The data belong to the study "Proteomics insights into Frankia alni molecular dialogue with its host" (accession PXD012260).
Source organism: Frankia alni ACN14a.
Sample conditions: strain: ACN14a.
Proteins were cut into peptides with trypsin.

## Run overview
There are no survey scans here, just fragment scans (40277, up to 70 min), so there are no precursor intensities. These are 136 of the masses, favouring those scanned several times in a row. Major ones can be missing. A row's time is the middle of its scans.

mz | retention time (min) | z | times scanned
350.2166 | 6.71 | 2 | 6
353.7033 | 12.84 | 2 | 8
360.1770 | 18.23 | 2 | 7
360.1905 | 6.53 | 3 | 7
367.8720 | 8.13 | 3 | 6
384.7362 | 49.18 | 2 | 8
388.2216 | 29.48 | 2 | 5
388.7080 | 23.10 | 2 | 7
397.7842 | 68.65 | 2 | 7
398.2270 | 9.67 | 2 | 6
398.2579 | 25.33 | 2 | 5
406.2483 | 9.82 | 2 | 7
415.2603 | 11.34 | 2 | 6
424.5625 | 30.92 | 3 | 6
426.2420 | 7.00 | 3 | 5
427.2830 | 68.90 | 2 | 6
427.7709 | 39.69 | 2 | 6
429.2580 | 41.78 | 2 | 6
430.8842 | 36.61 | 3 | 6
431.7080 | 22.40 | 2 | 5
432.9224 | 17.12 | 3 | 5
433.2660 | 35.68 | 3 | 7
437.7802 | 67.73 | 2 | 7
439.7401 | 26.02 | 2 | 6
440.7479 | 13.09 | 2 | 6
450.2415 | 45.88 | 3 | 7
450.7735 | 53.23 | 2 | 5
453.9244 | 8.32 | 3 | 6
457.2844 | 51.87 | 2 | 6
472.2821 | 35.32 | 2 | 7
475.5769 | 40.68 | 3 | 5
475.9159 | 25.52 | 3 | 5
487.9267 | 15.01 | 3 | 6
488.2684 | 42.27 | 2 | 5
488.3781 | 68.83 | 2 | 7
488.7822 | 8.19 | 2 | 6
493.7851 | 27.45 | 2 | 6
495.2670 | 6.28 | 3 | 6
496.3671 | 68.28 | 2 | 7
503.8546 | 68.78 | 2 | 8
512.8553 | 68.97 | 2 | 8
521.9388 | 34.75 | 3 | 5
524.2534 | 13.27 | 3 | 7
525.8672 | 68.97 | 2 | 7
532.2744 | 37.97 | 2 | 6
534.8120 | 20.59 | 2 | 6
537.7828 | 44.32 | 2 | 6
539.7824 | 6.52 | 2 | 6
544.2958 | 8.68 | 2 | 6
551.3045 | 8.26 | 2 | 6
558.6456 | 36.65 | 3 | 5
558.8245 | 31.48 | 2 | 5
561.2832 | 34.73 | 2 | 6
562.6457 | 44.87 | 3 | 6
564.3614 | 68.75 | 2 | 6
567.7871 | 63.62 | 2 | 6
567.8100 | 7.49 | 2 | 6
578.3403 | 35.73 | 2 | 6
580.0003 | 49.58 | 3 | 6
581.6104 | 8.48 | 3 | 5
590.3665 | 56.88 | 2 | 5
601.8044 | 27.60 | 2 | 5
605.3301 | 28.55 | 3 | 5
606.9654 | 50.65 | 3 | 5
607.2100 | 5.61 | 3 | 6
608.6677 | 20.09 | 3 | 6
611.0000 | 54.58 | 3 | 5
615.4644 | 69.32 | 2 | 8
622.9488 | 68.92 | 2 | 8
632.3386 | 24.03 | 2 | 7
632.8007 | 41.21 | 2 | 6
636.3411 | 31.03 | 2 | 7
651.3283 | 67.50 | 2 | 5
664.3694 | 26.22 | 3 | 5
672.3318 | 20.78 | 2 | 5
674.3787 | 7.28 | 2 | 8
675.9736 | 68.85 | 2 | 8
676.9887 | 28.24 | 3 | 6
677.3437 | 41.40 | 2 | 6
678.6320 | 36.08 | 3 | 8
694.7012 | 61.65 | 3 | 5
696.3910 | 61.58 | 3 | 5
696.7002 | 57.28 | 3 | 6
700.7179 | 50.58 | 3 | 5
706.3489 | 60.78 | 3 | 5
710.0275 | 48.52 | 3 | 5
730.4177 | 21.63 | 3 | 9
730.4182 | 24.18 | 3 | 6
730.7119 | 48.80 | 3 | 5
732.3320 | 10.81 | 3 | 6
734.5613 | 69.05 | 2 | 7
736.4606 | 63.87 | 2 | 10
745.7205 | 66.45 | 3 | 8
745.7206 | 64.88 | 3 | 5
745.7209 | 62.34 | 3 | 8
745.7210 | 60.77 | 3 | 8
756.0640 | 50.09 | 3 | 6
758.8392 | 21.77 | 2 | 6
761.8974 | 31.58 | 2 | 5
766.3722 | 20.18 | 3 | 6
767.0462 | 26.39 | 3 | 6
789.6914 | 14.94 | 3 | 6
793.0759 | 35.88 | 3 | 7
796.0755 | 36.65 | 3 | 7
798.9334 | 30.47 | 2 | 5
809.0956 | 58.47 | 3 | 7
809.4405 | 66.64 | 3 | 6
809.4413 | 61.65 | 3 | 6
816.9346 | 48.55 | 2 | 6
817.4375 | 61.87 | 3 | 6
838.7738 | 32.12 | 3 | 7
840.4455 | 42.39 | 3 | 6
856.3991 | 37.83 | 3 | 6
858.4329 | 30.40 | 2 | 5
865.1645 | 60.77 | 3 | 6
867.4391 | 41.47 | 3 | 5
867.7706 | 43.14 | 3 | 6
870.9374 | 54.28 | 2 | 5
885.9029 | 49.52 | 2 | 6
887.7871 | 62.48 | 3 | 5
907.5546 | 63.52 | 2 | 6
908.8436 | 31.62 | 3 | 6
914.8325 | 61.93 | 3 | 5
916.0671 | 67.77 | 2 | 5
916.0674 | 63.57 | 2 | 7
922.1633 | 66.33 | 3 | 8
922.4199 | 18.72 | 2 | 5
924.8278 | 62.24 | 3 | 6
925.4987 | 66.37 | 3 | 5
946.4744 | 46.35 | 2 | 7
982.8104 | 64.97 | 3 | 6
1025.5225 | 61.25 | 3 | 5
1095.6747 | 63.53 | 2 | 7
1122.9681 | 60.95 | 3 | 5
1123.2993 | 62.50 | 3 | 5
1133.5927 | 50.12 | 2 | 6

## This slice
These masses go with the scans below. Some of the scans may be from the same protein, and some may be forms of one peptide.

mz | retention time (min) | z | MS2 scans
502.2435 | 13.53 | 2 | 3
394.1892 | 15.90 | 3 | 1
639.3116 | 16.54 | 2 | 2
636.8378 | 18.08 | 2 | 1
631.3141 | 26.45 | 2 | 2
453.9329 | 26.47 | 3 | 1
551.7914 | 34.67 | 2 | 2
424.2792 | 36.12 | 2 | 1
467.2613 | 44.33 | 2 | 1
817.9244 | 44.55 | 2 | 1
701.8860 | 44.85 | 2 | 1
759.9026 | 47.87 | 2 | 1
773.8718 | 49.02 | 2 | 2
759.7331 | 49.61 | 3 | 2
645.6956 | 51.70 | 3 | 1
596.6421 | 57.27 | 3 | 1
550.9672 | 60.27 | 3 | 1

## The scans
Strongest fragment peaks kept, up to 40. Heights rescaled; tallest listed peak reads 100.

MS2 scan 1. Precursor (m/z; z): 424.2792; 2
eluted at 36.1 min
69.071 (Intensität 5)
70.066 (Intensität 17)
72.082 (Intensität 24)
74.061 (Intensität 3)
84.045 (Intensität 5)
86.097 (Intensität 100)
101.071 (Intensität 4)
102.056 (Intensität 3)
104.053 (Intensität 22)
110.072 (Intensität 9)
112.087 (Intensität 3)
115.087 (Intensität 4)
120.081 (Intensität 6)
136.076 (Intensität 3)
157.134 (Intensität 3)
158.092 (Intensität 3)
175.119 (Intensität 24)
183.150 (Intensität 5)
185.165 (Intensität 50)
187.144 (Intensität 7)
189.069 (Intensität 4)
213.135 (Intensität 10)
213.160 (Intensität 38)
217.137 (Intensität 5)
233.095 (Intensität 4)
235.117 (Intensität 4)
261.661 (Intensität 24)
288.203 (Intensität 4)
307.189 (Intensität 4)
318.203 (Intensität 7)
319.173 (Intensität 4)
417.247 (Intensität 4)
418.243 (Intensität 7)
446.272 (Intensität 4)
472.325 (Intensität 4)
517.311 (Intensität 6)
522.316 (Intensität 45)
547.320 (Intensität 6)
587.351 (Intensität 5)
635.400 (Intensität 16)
Top hit: LVLPHLR
Confidence: very likely
Fragment annotation:
| m/z | ion |
|---|---|
| 70.066 | Imm-P |
| 72.082 | Imm-V |
| 86.097 | Imm-L/I |
| 110.072 | Imm-H |
| 112.087 | Imm-R-NH3 |
| 158.092 | y1-NH3 |
| 175.119 | y1 |
| 185.165 | a2 |
| 213.160 | b2 |
| 235.117 | internal PH |
| 261.661 | y4^2+ |
| 288.203 | y2 |
| 318.203 | y5^2+ |
| 522.316 | y4 |
| 635.400 | y5 |

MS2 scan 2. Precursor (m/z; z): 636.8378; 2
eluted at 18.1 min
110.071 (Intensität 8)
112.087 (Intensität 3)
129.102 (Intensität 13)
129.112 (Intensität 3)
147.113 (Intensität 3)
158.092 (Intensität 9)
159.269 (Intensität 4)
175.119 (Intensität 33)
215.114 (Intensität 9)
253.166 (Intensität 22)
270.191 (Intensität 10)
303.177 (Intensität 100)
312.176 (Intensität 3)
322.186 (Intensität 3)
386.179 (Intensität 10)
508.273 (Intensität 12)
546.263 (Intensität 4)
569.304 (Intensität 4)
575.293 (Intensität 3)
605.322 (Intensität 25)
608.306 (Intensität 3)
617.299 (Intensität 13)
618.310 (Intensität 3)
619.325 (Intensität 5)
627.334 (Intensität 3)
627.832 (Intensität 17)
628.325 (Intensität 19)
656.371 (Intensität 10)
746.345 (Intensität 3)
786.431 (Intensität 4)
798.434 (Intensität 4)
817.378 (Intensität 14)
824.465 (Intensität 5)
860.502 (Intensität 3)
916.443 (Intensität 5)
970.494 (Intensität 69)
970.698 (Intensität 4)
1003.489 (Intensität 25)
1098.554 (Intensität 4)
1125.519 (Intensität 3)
Top hit: LRSVAEAAGDAGR
Confidence: near certain
Fragment annotation:
| m/z | ion |
|---|---|
| 112.087 | Imm-R-NH3 |
| 129.112 | Imm-R |
| 158.092 | y1-NH3 |
| 175.119 | y1 |
| 215.114 | y2-NH3 |
| 253.166 | b2-NH3 |
| 270.191 | b2 |
| 303.177 | y3 |
| 546.263 | y6 |
| 617.299 | y7 |
| 627.832 | prec-H2O^2+ |
| 628.325 | prec-NH3^2+ |
| 656.371 | b6 |
| 746.345 | y8 |
| 817.378 | y9 |
| 916.443 | y10 |
| 970.494 | b10 |
| 1003.489 | y11 |
| 1098.554 | b12 |

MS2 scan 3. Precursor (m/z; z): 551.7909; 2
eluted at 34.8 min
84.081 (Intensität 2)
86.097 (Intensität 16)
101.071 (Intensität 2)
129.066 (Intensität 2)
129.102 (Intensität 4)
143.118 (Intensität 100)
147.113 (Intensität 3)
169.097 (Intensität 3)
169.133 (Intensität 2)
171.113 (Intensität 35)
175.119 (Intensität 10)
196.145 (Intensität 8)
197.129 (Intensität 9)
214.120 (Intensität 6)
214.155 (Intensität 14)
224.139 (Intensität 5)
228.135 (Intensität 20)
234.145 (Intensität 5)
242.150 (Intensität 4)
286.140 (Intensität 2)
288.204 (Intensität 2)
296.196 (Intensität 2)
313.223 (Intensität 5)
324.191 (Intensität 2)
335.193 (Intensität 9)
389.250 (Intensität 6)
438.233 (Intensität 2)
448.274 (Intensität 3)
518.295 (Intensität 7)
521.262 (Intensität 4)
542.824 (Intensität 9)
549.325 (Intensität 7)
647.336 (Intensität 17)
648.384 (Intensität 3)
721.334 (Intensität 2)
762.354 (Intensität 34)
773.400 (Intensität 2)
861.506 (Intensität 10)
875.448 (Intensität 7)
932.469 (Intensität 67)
Top hit: AVGLDEETLR
Confidence: near certain
Fragment annotation:
| m/z | ion |
|---|---|
| 86.097 | Imm-L/I |
| 143.118 | a2 |
| 171.113 | b2 |
| 175.119 | y1 |
| 228.135 | b3 |
| 286.140 | internal GLD |
| 288.204 | y2 |
| 389.250 | y3 |
| 518.295 | y4 |
| 647.336 | y5 |
| 875.448 | y7 |
| 932.469 | y8 |

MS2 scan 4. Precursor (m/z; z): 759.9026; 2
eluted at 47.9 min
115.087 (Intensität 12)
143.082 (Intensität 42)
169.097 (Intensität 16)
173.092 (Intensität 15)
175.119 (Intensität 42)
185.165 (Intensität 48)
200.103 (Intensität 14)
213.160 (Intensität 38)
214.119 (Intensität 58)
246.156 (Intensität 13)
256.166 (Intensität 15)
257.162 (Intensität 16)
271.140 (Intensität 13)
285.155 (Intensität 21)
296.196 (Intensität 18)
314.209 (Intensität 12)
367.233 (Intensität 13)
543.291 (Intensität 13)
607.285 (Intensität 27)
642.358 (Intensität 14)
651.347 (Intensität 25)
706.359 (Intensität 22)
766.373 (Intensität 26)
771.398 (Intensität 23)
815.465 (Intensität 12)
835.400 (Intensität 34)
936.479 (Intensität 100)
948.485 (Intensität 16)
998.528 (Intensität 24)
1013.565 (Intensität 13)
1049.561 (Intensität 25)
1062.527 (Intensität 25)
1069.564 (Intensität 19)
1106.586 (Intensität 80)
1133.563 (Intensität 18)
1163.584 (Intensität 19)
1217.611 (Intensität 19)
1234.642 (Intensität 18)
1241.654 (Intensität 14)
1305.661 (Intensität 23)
Top hit: AAAAQGIGIDELYAR
Confidence: near certain
Fragment annotation:
| m/z | ion |
|---|---|
| 115.087 | a2 |
| 143.082 | b2 |
| 175.119 | y1 |
| 200.103 | internal AQ |
| 214.119 | b3 |
| 246.156 | y2 |
| 257.162 | a4 |
| 271.140 | internal AAQ |
| 285.155 | b4 |
| 651.347 | y5 |
| 766.373 | y6 |
| 936.479 | y8 |
| 1049.561 | y9 |
| 1106.586 | y10 |
| 1217.611 | y11-NH3 |
| 1234.642 | y11 |
Another precursor seems to contribute: VLTAANLEVGM[Oxidation]LDR (2+), giving b2 213.160, b3 314.209, y5 607.285, y6 706.359, y7 835.400, y8 948.485, y9 1062.527, y10 1133.563

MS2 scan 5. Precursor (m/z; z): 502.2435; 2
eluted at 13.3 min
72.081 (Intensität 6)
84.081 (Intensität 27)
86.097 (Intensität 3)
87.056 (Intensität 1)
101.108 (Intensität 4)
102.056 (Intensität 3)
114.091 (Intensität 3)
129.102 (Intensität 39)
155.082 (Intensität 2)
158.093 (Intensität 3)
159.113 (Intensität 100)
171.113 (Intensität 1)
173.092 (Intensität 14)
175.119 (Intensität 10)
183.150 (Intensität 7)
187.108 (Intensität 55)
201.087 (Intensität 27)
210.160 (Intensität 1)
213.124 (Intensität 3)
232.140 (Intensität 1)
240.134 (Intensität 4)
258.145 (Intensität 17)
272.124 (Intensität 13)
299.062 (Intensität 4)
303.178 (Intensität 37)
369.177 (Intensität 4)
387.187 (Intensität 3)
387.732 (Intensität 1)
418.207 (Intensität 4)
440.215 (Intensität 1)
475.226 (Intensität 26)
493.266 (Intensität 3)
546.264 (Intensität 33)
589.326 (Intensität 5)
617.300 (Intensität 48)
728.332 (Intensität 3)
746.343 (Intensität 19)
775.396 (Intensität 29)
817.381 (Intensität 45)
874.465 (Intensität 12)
Compared with scan 2, the neutral mass is about 269.19 Da lighter. The peaks in common include that scan's y1, y3, y6, y7, y8 and y9. Shifted by that mass: that scan's b6 to 387.187 (b4 here).
Top hit: SVAEAAGDAGR
Confidence: near certain
Fragment annotation:
| m/z | ion |
|---|---|
| 72.081 | Imm-V |
| 102.056 | Imm-E |
| 158.093 | y1-NH3 |
| 159.113 | a2 |
| 171.113 | internal VA |
| 173.092 | internal AE-CO |
| 175.119 | y1 |
| 187.108 | b2 |
| 201.087 | internal AE |
| 232.140 | y2 |
| 240.134 | b3-H2O |
| 258.145 | b3 |
| 272.124 | internal AEA |
| 303.178 | y3 |
| 369.177 | b4-H2O |
| 387.187 | b4 |
| 418.207 | y4 |
| 440.215 | b5-H2O |
| 475.226 | y5 |
| 546.264 | y6 |
| 617.300 | y7 |
| 728.332 | y8-H2O |
| 746.343 | y8 |
| 817.381 | y9 |

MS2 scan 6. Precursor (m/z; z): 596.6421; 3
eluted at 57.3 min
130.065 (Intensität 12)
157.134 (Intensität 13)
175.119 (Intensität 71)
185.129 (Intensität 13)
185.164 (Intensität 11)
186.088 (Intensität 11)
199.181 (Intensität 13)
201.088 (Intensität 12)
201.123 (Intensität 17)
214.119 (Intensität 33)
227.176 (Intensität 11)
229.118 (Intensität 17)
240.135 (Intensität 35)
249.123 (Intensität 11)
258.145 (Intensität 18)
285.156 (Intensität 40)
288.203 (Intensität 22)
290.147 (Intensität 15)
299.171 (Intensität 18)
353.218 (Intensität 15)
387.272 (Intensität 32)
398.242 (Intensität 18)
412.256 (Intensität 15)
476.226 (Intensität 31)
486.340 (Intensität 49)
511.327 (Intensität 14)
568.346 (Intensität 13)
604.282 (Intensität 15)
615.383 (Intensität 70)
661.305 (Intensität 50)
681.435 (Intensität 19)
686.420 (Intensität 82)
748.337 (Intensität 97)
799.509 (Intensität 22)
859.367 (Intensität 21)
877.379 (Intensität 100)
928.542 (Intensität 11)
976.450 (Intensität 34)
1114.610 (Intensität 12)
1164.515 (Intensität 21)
Top hit: VNAILIGMVESGQWDR
Confidence: near certain
Fragment annotation:
| m/z | ion |
|---|---|
| 157.134 | internal AI-CO |
| 175.119 | y1 |
| 185.129 | internal AI |
| 186.088 | internal NA |
| 199.181 | internal IL-CO |
| 201.123 | internal VE-CO |
| 214.119 | b2 |
| 227.176 | internal IL |
| 229.118 | internal VE |
| 285.156 | b3 |
| 290.147 | y2 |
| 299.171 | internal NAI |
| 398.242 | b4 |
| 412.256 | internal NAIL |
| 476.226 | y3 |
| 511.327 | b5 |
| 604.282 | y4 |
| 661.305 | y5 |
| 681.435 | b7 |
| 748.337 | y6 |
| 859.367 | y7-H2O |
| 877.379 | y7 |
| 976.450 | y8 |
| 1164.515 | y10 |
Another precursor seems to contribute: GSLVNTTGEELAEVVLR (3+), giving b3 258.145, y2 288.203, y3 387.272, y4 486.340, y5 615.383, y6 686.420, y7 799.509, y8 928.542, y10 1114.610

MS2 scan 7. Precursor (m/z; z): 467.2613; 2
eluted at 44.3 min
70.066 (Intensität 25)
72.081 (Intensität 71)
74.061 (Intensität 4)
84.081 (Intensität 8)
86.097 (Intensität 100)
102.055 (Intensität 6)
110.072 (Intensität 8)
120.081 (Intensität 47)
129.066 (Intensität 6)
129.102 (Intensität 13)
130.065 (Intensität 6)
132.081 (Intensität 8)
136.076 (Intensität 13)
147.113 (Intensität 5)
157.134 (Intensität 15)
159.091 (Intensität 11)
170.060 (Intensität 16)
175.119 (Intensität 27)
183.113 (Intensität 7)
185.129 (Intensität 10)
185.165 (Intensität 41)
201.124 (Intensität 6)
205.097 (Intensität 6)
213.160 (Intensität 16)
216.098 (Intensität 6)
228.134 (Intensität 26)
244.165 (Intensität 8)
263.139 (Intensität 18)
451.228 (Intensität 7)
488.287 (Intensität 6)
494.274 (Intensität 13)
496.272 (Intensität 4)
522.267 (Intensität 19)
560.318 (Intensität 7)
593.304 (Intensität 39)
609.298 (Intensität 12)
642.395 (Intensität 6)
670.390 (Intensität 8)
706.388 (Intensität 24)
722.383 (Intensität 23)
Top hit: AGVLAAFER
Confidence: near certain
Fragment annotation:
| m/z | ion |
|---|---|
| 72.081 | Imm-V |
| 86.097 | Imm-L/I |
| 102.055 | Imm-E |
| 120.081 | Imm-F |
| 129.066 | b2 |
| 157.134 | internal LA-CO |
| 175.119 | y1 |
| 185.129 | internal LA |
| 185.165 | internal VL-CO |
| 213.160 | internal VL |
| 228.134 | b3 |
| 451.228 | y3 |
| 522.267 | y4 |
| 593.304 | y5 |
| 706.388 | y6 |

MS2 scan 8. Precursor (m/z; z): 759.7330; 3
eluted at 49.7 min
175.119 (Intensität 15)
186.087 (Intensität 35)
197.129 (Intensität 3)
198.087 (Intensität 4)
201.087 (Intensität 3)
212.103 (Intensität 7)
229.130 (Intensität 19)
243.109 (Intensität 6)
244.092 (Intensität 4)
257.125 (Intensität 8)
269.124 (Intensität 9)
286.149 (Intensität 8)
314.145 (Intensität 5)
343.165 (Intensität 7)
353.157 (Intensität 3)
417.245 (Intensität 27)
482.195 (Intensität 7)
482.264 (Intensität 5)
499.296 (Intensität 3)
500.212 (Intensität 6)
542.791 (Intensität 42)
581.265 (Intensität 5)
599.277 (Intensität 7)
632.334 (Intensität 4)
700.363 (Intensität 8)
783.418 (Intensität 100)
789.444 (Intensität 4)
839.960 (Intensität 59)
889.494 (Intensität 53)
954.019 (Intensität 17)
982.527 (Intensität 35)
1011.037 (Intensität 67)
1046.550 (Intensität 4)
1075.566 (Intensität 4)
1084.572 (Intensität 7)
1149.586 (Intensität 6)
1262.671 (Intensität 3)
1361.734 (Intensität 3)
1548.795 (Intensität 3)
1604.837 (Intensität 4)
Top hit: AGGAGGEVLPVVADVREPADLER
Confidence: near certain
Fragment annotation:
| m/z | ion |
|---|---|
| 175.119 | y1 |
| 186.087 | b3 |
| 197.129 | internal PV |
| 229.130 | a4 |
| 243.109 | internal GGAG |
| 244.092 | internal GGE |
| 257.125 | b4 |
| 286.149 | y2-H2O |
| 314.145 | b5 |
| 353.157 | b6-H2O |
| 417.245 | y3 |
| 482.195 | b7-H2O |
| 482.264 | internal PVVAD |
| 500.212 | b7 |
| 542.791 | y9^2+ |
| 581.265 | b8-H2O |
| 599.277 | b8 |
| 700.363 | y6 |
| 783.418 | y14^2+ |
| 839.960 | y15^2+ |
| 889.494 | y16^2+ |
| 954.019 | y17^2+ |
| 982.527 | y18^2+ |
| 1011.037 | y19^2+ |
| 1046.550 | y20^2+ |
| 1084.572 | y9 |
| 1548.795 | y14-NH3 |

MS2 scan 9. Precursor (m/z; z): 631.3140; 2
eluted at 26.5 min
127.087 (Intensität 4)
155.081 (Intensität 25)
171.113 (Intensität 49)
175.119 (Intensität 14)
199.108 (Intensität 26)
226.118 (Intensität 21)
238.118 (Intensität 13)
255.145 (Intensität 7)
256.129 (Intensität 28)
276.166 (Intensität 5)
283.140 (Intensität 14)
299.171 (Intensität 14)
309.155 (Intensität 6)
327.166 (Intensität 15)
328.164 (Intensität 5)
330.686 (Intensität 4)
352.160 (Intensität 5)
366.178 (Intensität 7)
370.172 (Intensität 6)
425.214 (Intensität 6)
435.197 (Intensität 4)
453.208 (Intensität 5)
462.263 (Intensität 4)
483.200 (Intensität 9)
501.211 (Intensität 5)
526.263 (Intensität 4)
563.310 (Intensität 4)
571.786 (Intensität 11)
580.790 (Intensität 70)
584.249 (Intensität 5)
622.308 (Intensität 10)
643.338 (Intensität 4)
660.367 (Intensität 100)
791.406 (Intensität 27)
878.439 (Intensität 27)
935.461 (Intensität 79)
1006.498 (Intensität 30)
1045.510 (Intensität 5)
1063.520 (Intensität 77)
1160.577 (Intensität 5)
Top hit: TPGAGSMPTSVTR
Confidence: near certain
Fragment annotation:
| m/z | ion |
|---|---|
| 127.087 | internal PG-CO |
| 155.081 | internal PG |
| 171.113 | a2 |
| 175.119 | y1 |
| 199.108 | b2 |
| 226.118 | internal PGA |
| 238.118 | b3-H2O |
| 256.129 | b3 |
| 276.166 | y2 |
| 283.140 | internal PGAG |
| 299.171 | a4 |
| 309.155 | b4-H2O |
| 327.166 | b4 |
| 330.686 | y6^2+ |
| 366.178 | b5-H2O |
| 370.172 | internal PGAGS |
| 453.208 | b6-H2O |
| 462.263 | y4 |
| 501.211 | internal PGAGSM |
| 563.310 | y5 |
| 571.786 | y12-H2O^2+ |
| 580.790 | y12^2+ |
| 584.249 | b7-H2O |
| 622.308 | prec-H2O^2+ |
| 643.338 | y6-NH3 |
| 660.367 | y6 |
| 791.406 | y7 |
| 878.439 | y8 |
| 935.461 | y9 |
| 1006.498 | y10 |
| 1045.510 | y11-H2O |
| 1063.520 | y11 |
| 1160.577 | y12 |

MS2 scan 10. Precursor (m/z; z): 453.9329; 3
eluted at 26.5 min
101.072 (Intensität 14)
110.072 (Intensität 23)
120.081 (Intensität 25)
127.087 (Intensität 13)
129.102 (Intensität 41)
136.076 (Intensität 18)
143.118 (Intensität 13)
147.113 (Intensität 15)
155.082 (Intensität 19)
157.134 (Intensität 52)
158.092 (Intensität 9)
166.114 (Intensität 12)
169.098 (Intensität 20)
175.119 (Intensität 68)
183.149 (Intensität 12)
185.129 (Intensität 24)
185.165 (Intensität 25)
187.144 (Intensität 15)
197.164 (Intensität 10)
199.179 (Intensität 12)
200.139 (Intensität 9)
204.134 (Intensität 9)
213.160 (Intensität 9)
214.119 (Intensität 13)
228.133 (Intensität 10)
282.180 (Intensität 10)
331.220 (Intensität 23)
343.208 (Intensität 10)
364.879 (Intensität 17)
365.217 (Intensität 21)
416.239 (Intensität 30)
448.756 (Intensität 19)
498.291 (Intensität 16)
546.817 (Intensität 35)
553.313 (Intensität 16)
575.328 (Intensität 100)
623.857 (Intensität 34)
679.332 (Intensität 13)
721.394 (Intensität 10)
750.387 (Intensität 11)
Top hit: LPGPVVTLHDRR
Confidence: near certain
Fragment annotation:
| m/z | ion |
|---|---|
| 110.072 | Imm-H |
| 127.087 | internal PG-CO |
| 155.082 | internal PG |
| 158.092 | y1-NH3 |
| 166.114 | y2^2+ |
| 175.119 | y1 |
| 183.149 | a2 |
| 331.220 | y2 |
| 364.879 | y9^3+ |
| 365.217 | b4 |
| 416.239 | y11^3+ |
| 448.756 | y7^2+ |
| 498.291 | y8^2+ |
| 546.817 | y9^2+ |
| 575.328 | y10^2+ |
| 623.857 | y11^2+ |

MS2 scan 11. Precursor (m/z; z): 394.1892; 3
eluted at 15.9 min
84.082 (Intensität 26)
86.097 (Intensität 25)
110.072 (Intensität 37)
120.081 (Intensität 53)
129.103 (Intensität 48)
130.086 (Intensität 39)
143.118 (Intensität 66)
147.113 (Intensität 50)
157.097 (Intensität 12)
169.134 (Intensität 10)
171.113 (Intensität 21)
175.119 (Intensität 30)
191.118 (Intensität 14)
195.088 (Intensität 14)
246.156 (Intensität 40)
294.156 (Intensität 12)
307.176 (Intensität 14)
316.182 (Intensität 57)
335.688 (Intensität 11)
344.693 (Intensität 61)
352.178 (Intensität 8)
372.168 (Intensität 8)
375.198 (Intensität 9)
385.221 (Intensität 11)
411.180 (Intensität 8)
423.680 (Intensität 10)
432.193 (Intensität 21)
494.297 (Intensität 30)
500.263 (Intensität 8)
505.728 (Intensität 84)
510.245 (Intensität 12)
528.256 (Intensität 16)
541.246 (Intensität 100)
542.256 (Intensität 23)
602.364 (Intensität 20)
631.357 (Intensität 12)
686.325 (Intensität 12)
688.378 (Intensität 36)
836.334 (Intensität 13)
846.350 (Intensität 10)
Top hit: VAFC[Carbamidomethyl]GRDEAR
Confidence: near certain
Fragment annotation:
| m/z | ion |
|---|---|
| 120.081 | Imm-F |
| 143.118 | a2 |
| 171.113 | b2 |
| 175.119 | y1 |
| 246.156 | y2 |
| 352.178 | y6^2+ |
| 375.198 | y3 |
| 423.680 | y7-NH3^2+ |
| 432.193 | y7^2+ |
| 505.728 | y8^2+ |
| 541.246 | y9^2+ |
| 686.325 | y6-NH3 |
| 846.350 | y7-NH3 |

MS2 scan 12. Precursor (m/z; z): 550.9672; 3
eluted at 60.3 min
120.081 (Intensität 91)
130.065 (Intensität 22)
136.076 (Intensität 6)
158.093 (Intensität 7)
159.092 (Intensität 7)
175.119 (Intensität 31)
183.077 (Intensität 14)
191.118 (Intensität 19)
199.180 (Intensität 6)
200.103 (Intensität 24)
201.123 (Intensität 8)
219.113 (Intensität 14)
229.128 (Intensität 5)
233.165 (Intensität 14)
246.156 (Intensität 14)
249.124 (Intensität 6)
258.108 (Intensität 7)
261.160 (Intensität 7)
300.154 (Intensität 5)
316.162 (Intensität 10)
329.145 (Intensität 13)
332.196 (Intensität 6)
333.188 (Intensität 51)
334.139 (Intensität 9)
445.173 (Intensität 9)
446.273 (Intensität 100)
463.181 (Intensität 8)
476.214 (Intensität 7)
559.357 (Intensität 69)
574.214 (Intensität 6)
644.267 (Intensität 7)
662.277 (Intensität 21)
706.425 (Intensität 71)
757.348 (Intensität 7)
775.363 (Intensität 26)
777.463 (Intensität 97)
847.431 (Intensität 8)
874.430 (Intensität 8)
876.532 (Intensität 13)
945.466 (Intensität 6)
Top hit: AQEFADLVAFLLSAR
Confidence: near certain
Fragment annotation:
| m/z | ion |
|---|---|
| 120.081 | Imm-F |
| 158.093 | y1-NH3 |
| 175.119 | y1 |
| 183.077 | b2-NH3 |
| 191.118 | internal FA-CO |
| 200.103 | b2 |
| 201.123 | internal LS |
| 219.113 | internal FA |
| 229.128 | y2-NH3 |
| 233.165 | internal FL-CO |
| 246.156 | y2 |
| 258.108 | internal QE |
| 261.160 | internal FL |
| 300.154 | internal ADL |
| 316.162 | y3-NH3 |
| 329.145 | b3 |
| 332.196 | internal AFL |
| 333.188 | y3 |
| 334.139 | internal FAD |
| 446.273 | y4 |
| 463.181 | internal EFAD |
| 476.214 | b4 |
| 559.357 | y5 |
| 644.267 | b6-H2O |
| 662.277 | b6 |
| 706.425 | y6 |
| 757.348 | b7-H2O |
| 775.363 | b7 |
| 777.463 | y7 |
| 874.430 | b8 |
| 876.532 | y8 |
| 945.466 | b9 |

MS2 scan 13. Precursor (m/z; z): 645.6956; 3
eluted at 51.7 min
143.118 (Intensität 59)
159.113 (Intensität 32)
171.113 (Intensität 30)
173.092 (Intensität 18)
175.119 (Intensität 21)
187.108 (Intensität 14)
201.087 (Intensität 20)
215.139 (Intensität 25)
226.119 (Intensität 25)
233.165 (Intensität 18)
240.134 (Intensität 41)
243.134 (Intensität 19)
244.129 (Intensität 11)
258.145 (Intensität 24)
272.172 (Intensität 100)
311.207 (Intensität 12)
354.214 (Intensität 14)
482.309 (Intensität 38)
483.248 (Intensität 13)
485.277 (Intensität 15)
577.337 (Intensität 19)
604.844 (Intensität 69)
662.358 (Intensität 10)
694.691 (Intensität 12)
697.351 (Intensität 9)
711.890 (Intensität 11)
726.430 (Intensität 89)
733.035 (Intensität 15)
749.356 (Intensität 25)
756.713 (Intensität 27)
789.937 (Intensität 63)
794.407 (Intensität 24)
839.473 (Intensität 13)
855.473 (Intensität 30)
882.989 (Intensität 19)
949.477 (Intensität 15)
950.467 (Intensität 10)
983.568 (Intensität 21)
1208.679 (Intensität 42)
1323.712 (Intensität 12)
Top hit: GLSVGVVDPQKEPFPLPR
Confidence: near certain
Fragment annotation:
| m/z | ion |
|---|---|
| 143.118 | a2 |
| 159.113 | internal SV-CO |
| 171.113 | b2 |
| 175.119 | y1 |
| 187.108 | internal SV |
| 226.119 | internal PQ |
| 240.134 | b3-H2O |
| 244.129 | internal SVG |
| 258.145 | b3 |
| 272.172 | y2 |
| 354.214 | internal PQK |
| 482.309 | y4 |
| 604.844 | y10^2+ |
| 662.358 | y11^2+ |
| 711.890 | y12^2+ |
| 726.430 | y6 |
| 789.937 | y14^2+ |
| 839.473 | y15^2+ |
| 855.473 | y7 |
| 882.989 | y16^2+ |
| 983.568 | y8 |
| 1208.679 | y10 |
| 1323.712 | y11 |

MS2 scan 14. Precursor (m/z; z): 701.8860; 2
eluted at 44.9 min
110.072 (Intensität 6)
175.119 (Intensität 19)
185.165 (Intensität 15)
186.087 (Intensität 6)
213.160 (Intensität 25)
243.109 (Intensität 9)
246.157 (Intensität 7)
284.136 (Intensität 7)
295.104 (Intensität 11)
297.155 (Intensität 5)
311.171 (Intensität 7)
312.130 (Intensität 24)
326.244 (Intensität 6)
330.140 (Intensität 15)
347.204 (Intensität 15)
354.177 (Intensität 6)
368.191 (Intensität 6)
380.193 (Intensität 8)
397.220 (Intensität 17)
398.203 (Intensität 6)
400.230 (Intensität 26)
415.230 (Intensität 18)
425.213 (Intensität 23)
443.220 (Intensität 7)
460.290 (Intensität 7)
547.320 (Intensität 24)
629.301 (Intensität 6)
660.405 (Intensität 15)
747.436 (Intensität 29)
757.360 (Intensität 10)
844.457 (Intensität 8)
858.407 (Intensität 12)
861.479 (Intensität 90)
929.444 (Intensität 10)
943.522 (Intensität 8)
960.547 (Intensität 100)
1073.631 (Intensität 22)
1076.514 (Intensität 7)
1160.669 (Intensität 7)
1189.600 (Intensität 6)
Top hit: AGGGSIVNSLSITAR
Confidence: near certain
Fragment annotation:
| m/z | ion |
|---|---|
| 175.119 | y1 |
| 185.165 | internal IV-CO |
| 186.087 | b3 |
| 213.160 | internal IV |
| 243.109 | b4 |
| 246.157 | y2 |
| 312.130 | b5-H2O |
| 330.140 | b5 |
| 347.204 | y3 |
| 415.230 | a6 |
| 425.213 | b6-H2O |
| 443.220 | b6 |
| 460.290 | y4 |
| 547.320 | y5 |
| 660.405 | y6 |
| 747.436 | y7 |
| 844.457 | y8-NH3 |
| 861.479 | y8 |
| 943.522 | y9-NH3 |
| 960.547 | y9 |
| 1073.631 | y10 |
| 1160.669 | y11 |

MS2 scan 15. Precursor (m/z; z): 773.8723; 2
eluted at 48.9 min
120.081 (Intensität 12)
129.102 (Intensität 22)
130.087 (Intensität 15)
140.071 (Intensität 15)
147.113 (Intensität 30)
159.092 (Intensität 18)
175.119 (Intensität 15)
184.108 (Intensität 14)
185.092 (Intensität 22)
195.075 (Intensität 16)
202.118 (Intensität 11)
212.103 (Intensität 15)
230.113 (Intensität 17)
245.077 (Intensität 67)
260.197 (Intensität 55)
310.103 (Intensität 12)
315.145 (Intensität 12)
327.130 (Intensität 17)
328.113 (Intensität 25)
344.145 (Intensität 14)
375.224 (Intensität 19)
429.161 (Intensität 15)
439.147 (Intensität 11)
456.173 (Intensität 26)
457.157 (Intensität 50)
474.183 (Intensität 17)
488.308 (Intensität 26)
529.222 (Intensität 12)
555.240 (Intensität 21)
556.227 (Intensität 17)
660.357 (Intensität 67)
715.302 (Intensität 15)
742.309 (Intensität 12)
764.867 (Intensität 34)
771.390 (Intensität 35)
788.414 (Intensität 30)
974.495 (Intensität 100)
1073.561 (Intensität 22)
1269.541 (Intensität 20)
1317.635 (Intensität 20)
Top hit: QTDEVWQGDLDLK
Confidence: near certain
Fragment annotation:
| m/z | ion |
|---|---|
| 129.102 | y1-H2O |
| 130.087 | y1-NH3 |
| 147.113 | y1 |
| 159.092 | Imm-W |
| 202.118 | a2 |
| 212.103 | b2-H2O |
| 230.113 | b2 |
| 245.077 | internal DE |
| 260.197 | y2 |
| 315.145 | internal WQ |
| 327.130 | b3-H2O |
| 328.113 | b3-NH3 |
| 344.145 | internal DEV |
| 375.224 | y3 |
| 456.173 | b4-H2O |
| 457.157 | b4-NH3 |
| 474.183 | b4 |
| 488.308 | y4 |
| 555.240 | b5-H2O |
| 556.227 | b5-NH3 |
| 660.357 | y6 |
| 742.309 | b6-NH3 |
| 764.867 | prec-H2O^2+ |
| 771.390 | y7-NH3 |
| 788.414 | y7 |
| 974.495 | y8 |
| 1073.561 | y9 |
| 1269.541 | b11-H2O |
| 1317.635 | y11 |

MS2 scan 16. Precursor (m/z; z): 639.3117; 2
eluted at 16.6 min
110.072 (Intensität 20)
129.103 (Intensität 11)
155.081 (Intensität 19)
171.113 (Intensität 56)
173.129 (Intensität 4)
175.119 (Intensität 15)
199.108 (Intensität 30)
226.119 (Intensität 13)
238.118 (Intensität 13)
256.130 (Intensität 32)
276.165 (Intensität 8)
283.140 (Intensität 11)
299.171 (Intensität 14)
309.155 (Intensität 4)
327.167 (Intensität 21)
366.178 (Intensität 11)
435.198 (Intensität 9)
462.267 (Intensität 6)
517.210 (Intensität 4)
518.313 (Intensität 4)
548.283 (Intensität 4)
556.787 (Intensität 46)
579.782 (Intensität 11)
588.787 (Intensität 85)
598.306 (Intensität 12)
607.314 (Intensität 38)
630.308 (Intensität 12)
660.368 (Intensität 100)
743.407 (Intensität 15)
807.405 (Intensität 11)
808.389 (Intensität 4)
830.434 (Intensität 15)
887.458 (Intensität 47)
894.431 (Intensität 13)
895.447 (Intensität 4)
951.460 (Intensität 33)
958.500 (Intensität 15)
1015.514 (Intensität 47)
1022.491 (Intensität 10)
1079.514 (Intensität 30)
Relative to scan 9, this peptide measures about 16.00 Da heavier. Recurring here: scan 9's b2, b3, b4, y1, y2, y4 and y6. Shifted by that mass: scan 9's y7 to 807.405, y8 to 894.431, y9 to 951.460, y10 to 1022.491, y11 to 1079.514.
Top hit: TPGAGSM[Oxidation]PTSVTR
Confidence: near certain
Fragment annotation:
| m/z | ion |
|---|---|
| 155.081 | internal PG |
| 171.113 | a2 |
| 175.119 | y1 |
| 199.108 | b2 |
| 226.119 | internal PGA |
| 238.118 | b3-H2O |
| 256.130 | b3 |
| 276.165 | y2 |
| 283.140 | internal PGAG |
| 299.171 | a4 |
| 309.155 | b4-H2O |
| 327.167 | b4 |
| 366.178 | b5-H2O |
| 462.267 | y4 |
| 517.210 | internal PGAGSM[Oxidation] |
| 556.787 | y12-CH4SO^2+ |
| 579.782 | y12-H2O^2+ |
| 588.787 | y12^2+ |
| 607.314 | prec-CH4SO^2+ |
| 630.308 | prec-H2O^2+ |
| 660.368 | y6 |
| 743.407 | y7-CH4SO |
| 807.405 | y7 |
| 830.434 | y8-CH4SO |
| 887.458 | y9-CH4SO |
| 894.431 | y8 |
| 951.460 | y9 |
| 958.500 | y10-CH4SO |
| 1015.514 | y11-CH4SO |
| 1022.491 | y10 |
| 1079.514 | y11 |

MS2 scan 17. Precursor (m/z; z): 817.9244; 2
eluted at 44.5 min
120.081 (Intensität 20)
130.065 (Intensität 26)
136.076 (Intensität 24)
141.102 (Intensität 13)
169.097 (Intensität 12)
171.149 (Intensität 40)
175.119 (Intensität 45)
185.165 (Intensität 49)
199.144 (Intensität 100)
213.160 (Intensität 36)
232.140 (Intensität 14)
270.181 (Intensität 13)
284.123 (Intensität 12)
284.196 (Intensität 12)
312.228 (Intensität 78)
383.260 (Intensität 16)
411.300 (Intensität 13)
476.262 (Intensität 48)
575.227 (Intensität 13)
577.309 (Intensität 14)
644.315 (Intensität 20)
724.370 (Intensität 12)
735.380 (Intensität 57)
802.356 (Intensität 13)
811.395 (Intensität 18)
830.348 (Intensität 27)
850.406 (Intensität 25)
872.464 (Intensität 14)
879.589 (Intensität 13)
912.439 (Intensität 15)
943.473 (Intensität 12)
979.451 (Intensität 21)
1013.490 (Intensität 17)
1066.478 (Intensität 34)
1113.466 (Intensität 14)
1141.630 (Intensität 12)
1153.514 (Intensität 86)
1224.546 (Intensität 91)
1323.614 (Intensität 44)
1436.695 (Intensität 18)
Top hit: VVIVASSEDGTTPFGR
Confidence: near certain
Fragment annotation:
| m/z | ion |
|---|---|
| 120.081 | Imm-F |
| 171.149 | a2 |
| 175.119 | y1 |
| 185.165 | internal VI-CO |
| 199.144 | b2 |
| 213.160 | internal VI |
| 232.140 | y2 |
| 284.196 | internal IVA |
| 312.228 | b3 |
| 411.300 | b4 |
| 476.262 | y4 |
| 577.309 | y5 |
| 735.380 | y7 |
| 850.406 | y8 |
| 979.451 | y9 |
| 1066.478 | y10 |
| 1153.514 | y11 |
| 1224.546 | y12 |
| 1323.614 | y13 |
| 1436.695 | y14 |

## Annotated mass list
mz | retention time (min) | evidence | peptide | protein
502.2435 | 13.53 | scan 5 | SVAEAAGDAGR | Short-chain dehydrogenase/reductase SDR (Q0RPC5)
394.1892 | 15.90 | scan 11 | VAFC[Carbamidomethyl]GRDEAR | Short-chain dehydrogenase/reductase SDR (Q0RPC5)
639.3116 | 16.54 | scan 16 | TPGAGSM[Oxidation]PTSVTR | Short-chain dehydrogenase/reductase SDR (Q0RPC5)
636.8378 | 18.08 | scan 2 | LRSVAEAAGDAGR | Short-chain dehydrogenase/reductase SDR (Q0RPC5)
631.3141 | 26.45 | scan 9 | TPGAGSMPTSVTR | Short-chain dehydrogenase/reductase SDR (Q0RPC5)
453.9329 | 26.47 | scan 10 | LPGPVVTLHDRR | Stress protein (Q0RE44)
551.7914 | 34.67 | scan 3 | AVGLDEETLR | 3-(3-hydroxy-phenyl)propionate hydroxylase, FAD/NAD(P)-binding (Q0RNB5)
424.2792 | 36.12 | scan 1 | LVLPHLR | Short-chain dehydrogenase/reductase SDR (Q0RPC5)
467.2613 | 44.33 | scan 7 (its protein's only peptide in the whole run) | AGVLAAFER | DUF2252 domain-containing protein (Q0REV8) (rests on one peptide)
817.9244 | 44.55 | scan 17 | VVIVASSEDGTTPFGR | Stress protein (Q0RE44)
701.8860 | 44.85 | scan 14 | AGGGSIVNSLSITAR | Short-chain dehydrogenase/reductase SDR (Q0RPC5)
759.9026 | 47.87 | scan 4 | AAAAQGIGIDELYAR | Short-chain dehydrogenase/reductase SDR (Q0RPC5)
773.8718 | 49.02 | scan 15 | QTDEVWQGDLDLK | Short-chain dehydrogenase/reductase SDR (Q0RPC5)
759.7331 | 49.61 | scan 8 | AGGAGGEVLPVVADVREPADLER | Short-chain dehydrogenase/reductase SDR (Q0RPC5)
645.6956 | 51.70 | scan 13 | GLSVGVVDPQKEPFPLPR | 3-(3-hydroxy-phenyl)propionate hydroxylase, FAD/NAD(P)-binding (Q0RNB5)
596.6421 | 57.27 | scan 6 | VNAILIGMVESGQWDR | Short-chain dehydrogenase/reductase SDR (Q0RPC5)
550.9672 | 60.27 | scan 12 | AQEFADLVAFLLSAR | Short-chain dehydrogenase/reductase SDR (Q0RPC5)

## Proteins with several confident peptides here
- Scans 1, 2, 4, 5, 6, 8, 9, 11, 12, 14, 15 and 16: 11 peptides of Short-chain dehydrogenase/reductase SDR (FRAAL1958, Q0RPC5). These scans cover residues 25-70, 100-112, 122-128, 130-157, 178-208 and 223-237 of its 256 residues.
- Scans 3 and 13: 2 peptides of 3-(3-hydroxy-phenyl)propionate hydroxylase, FAD/NAD(P)-binding (FRAAL2325, Q0RNB5). These scans cover residues 48-75 of its 565 residues.
- Scans 10 and 17: 2 peptides of Stress protein (FRAAL5635, Q0RE44). These scans cover residues 79-106 of its 368 residues.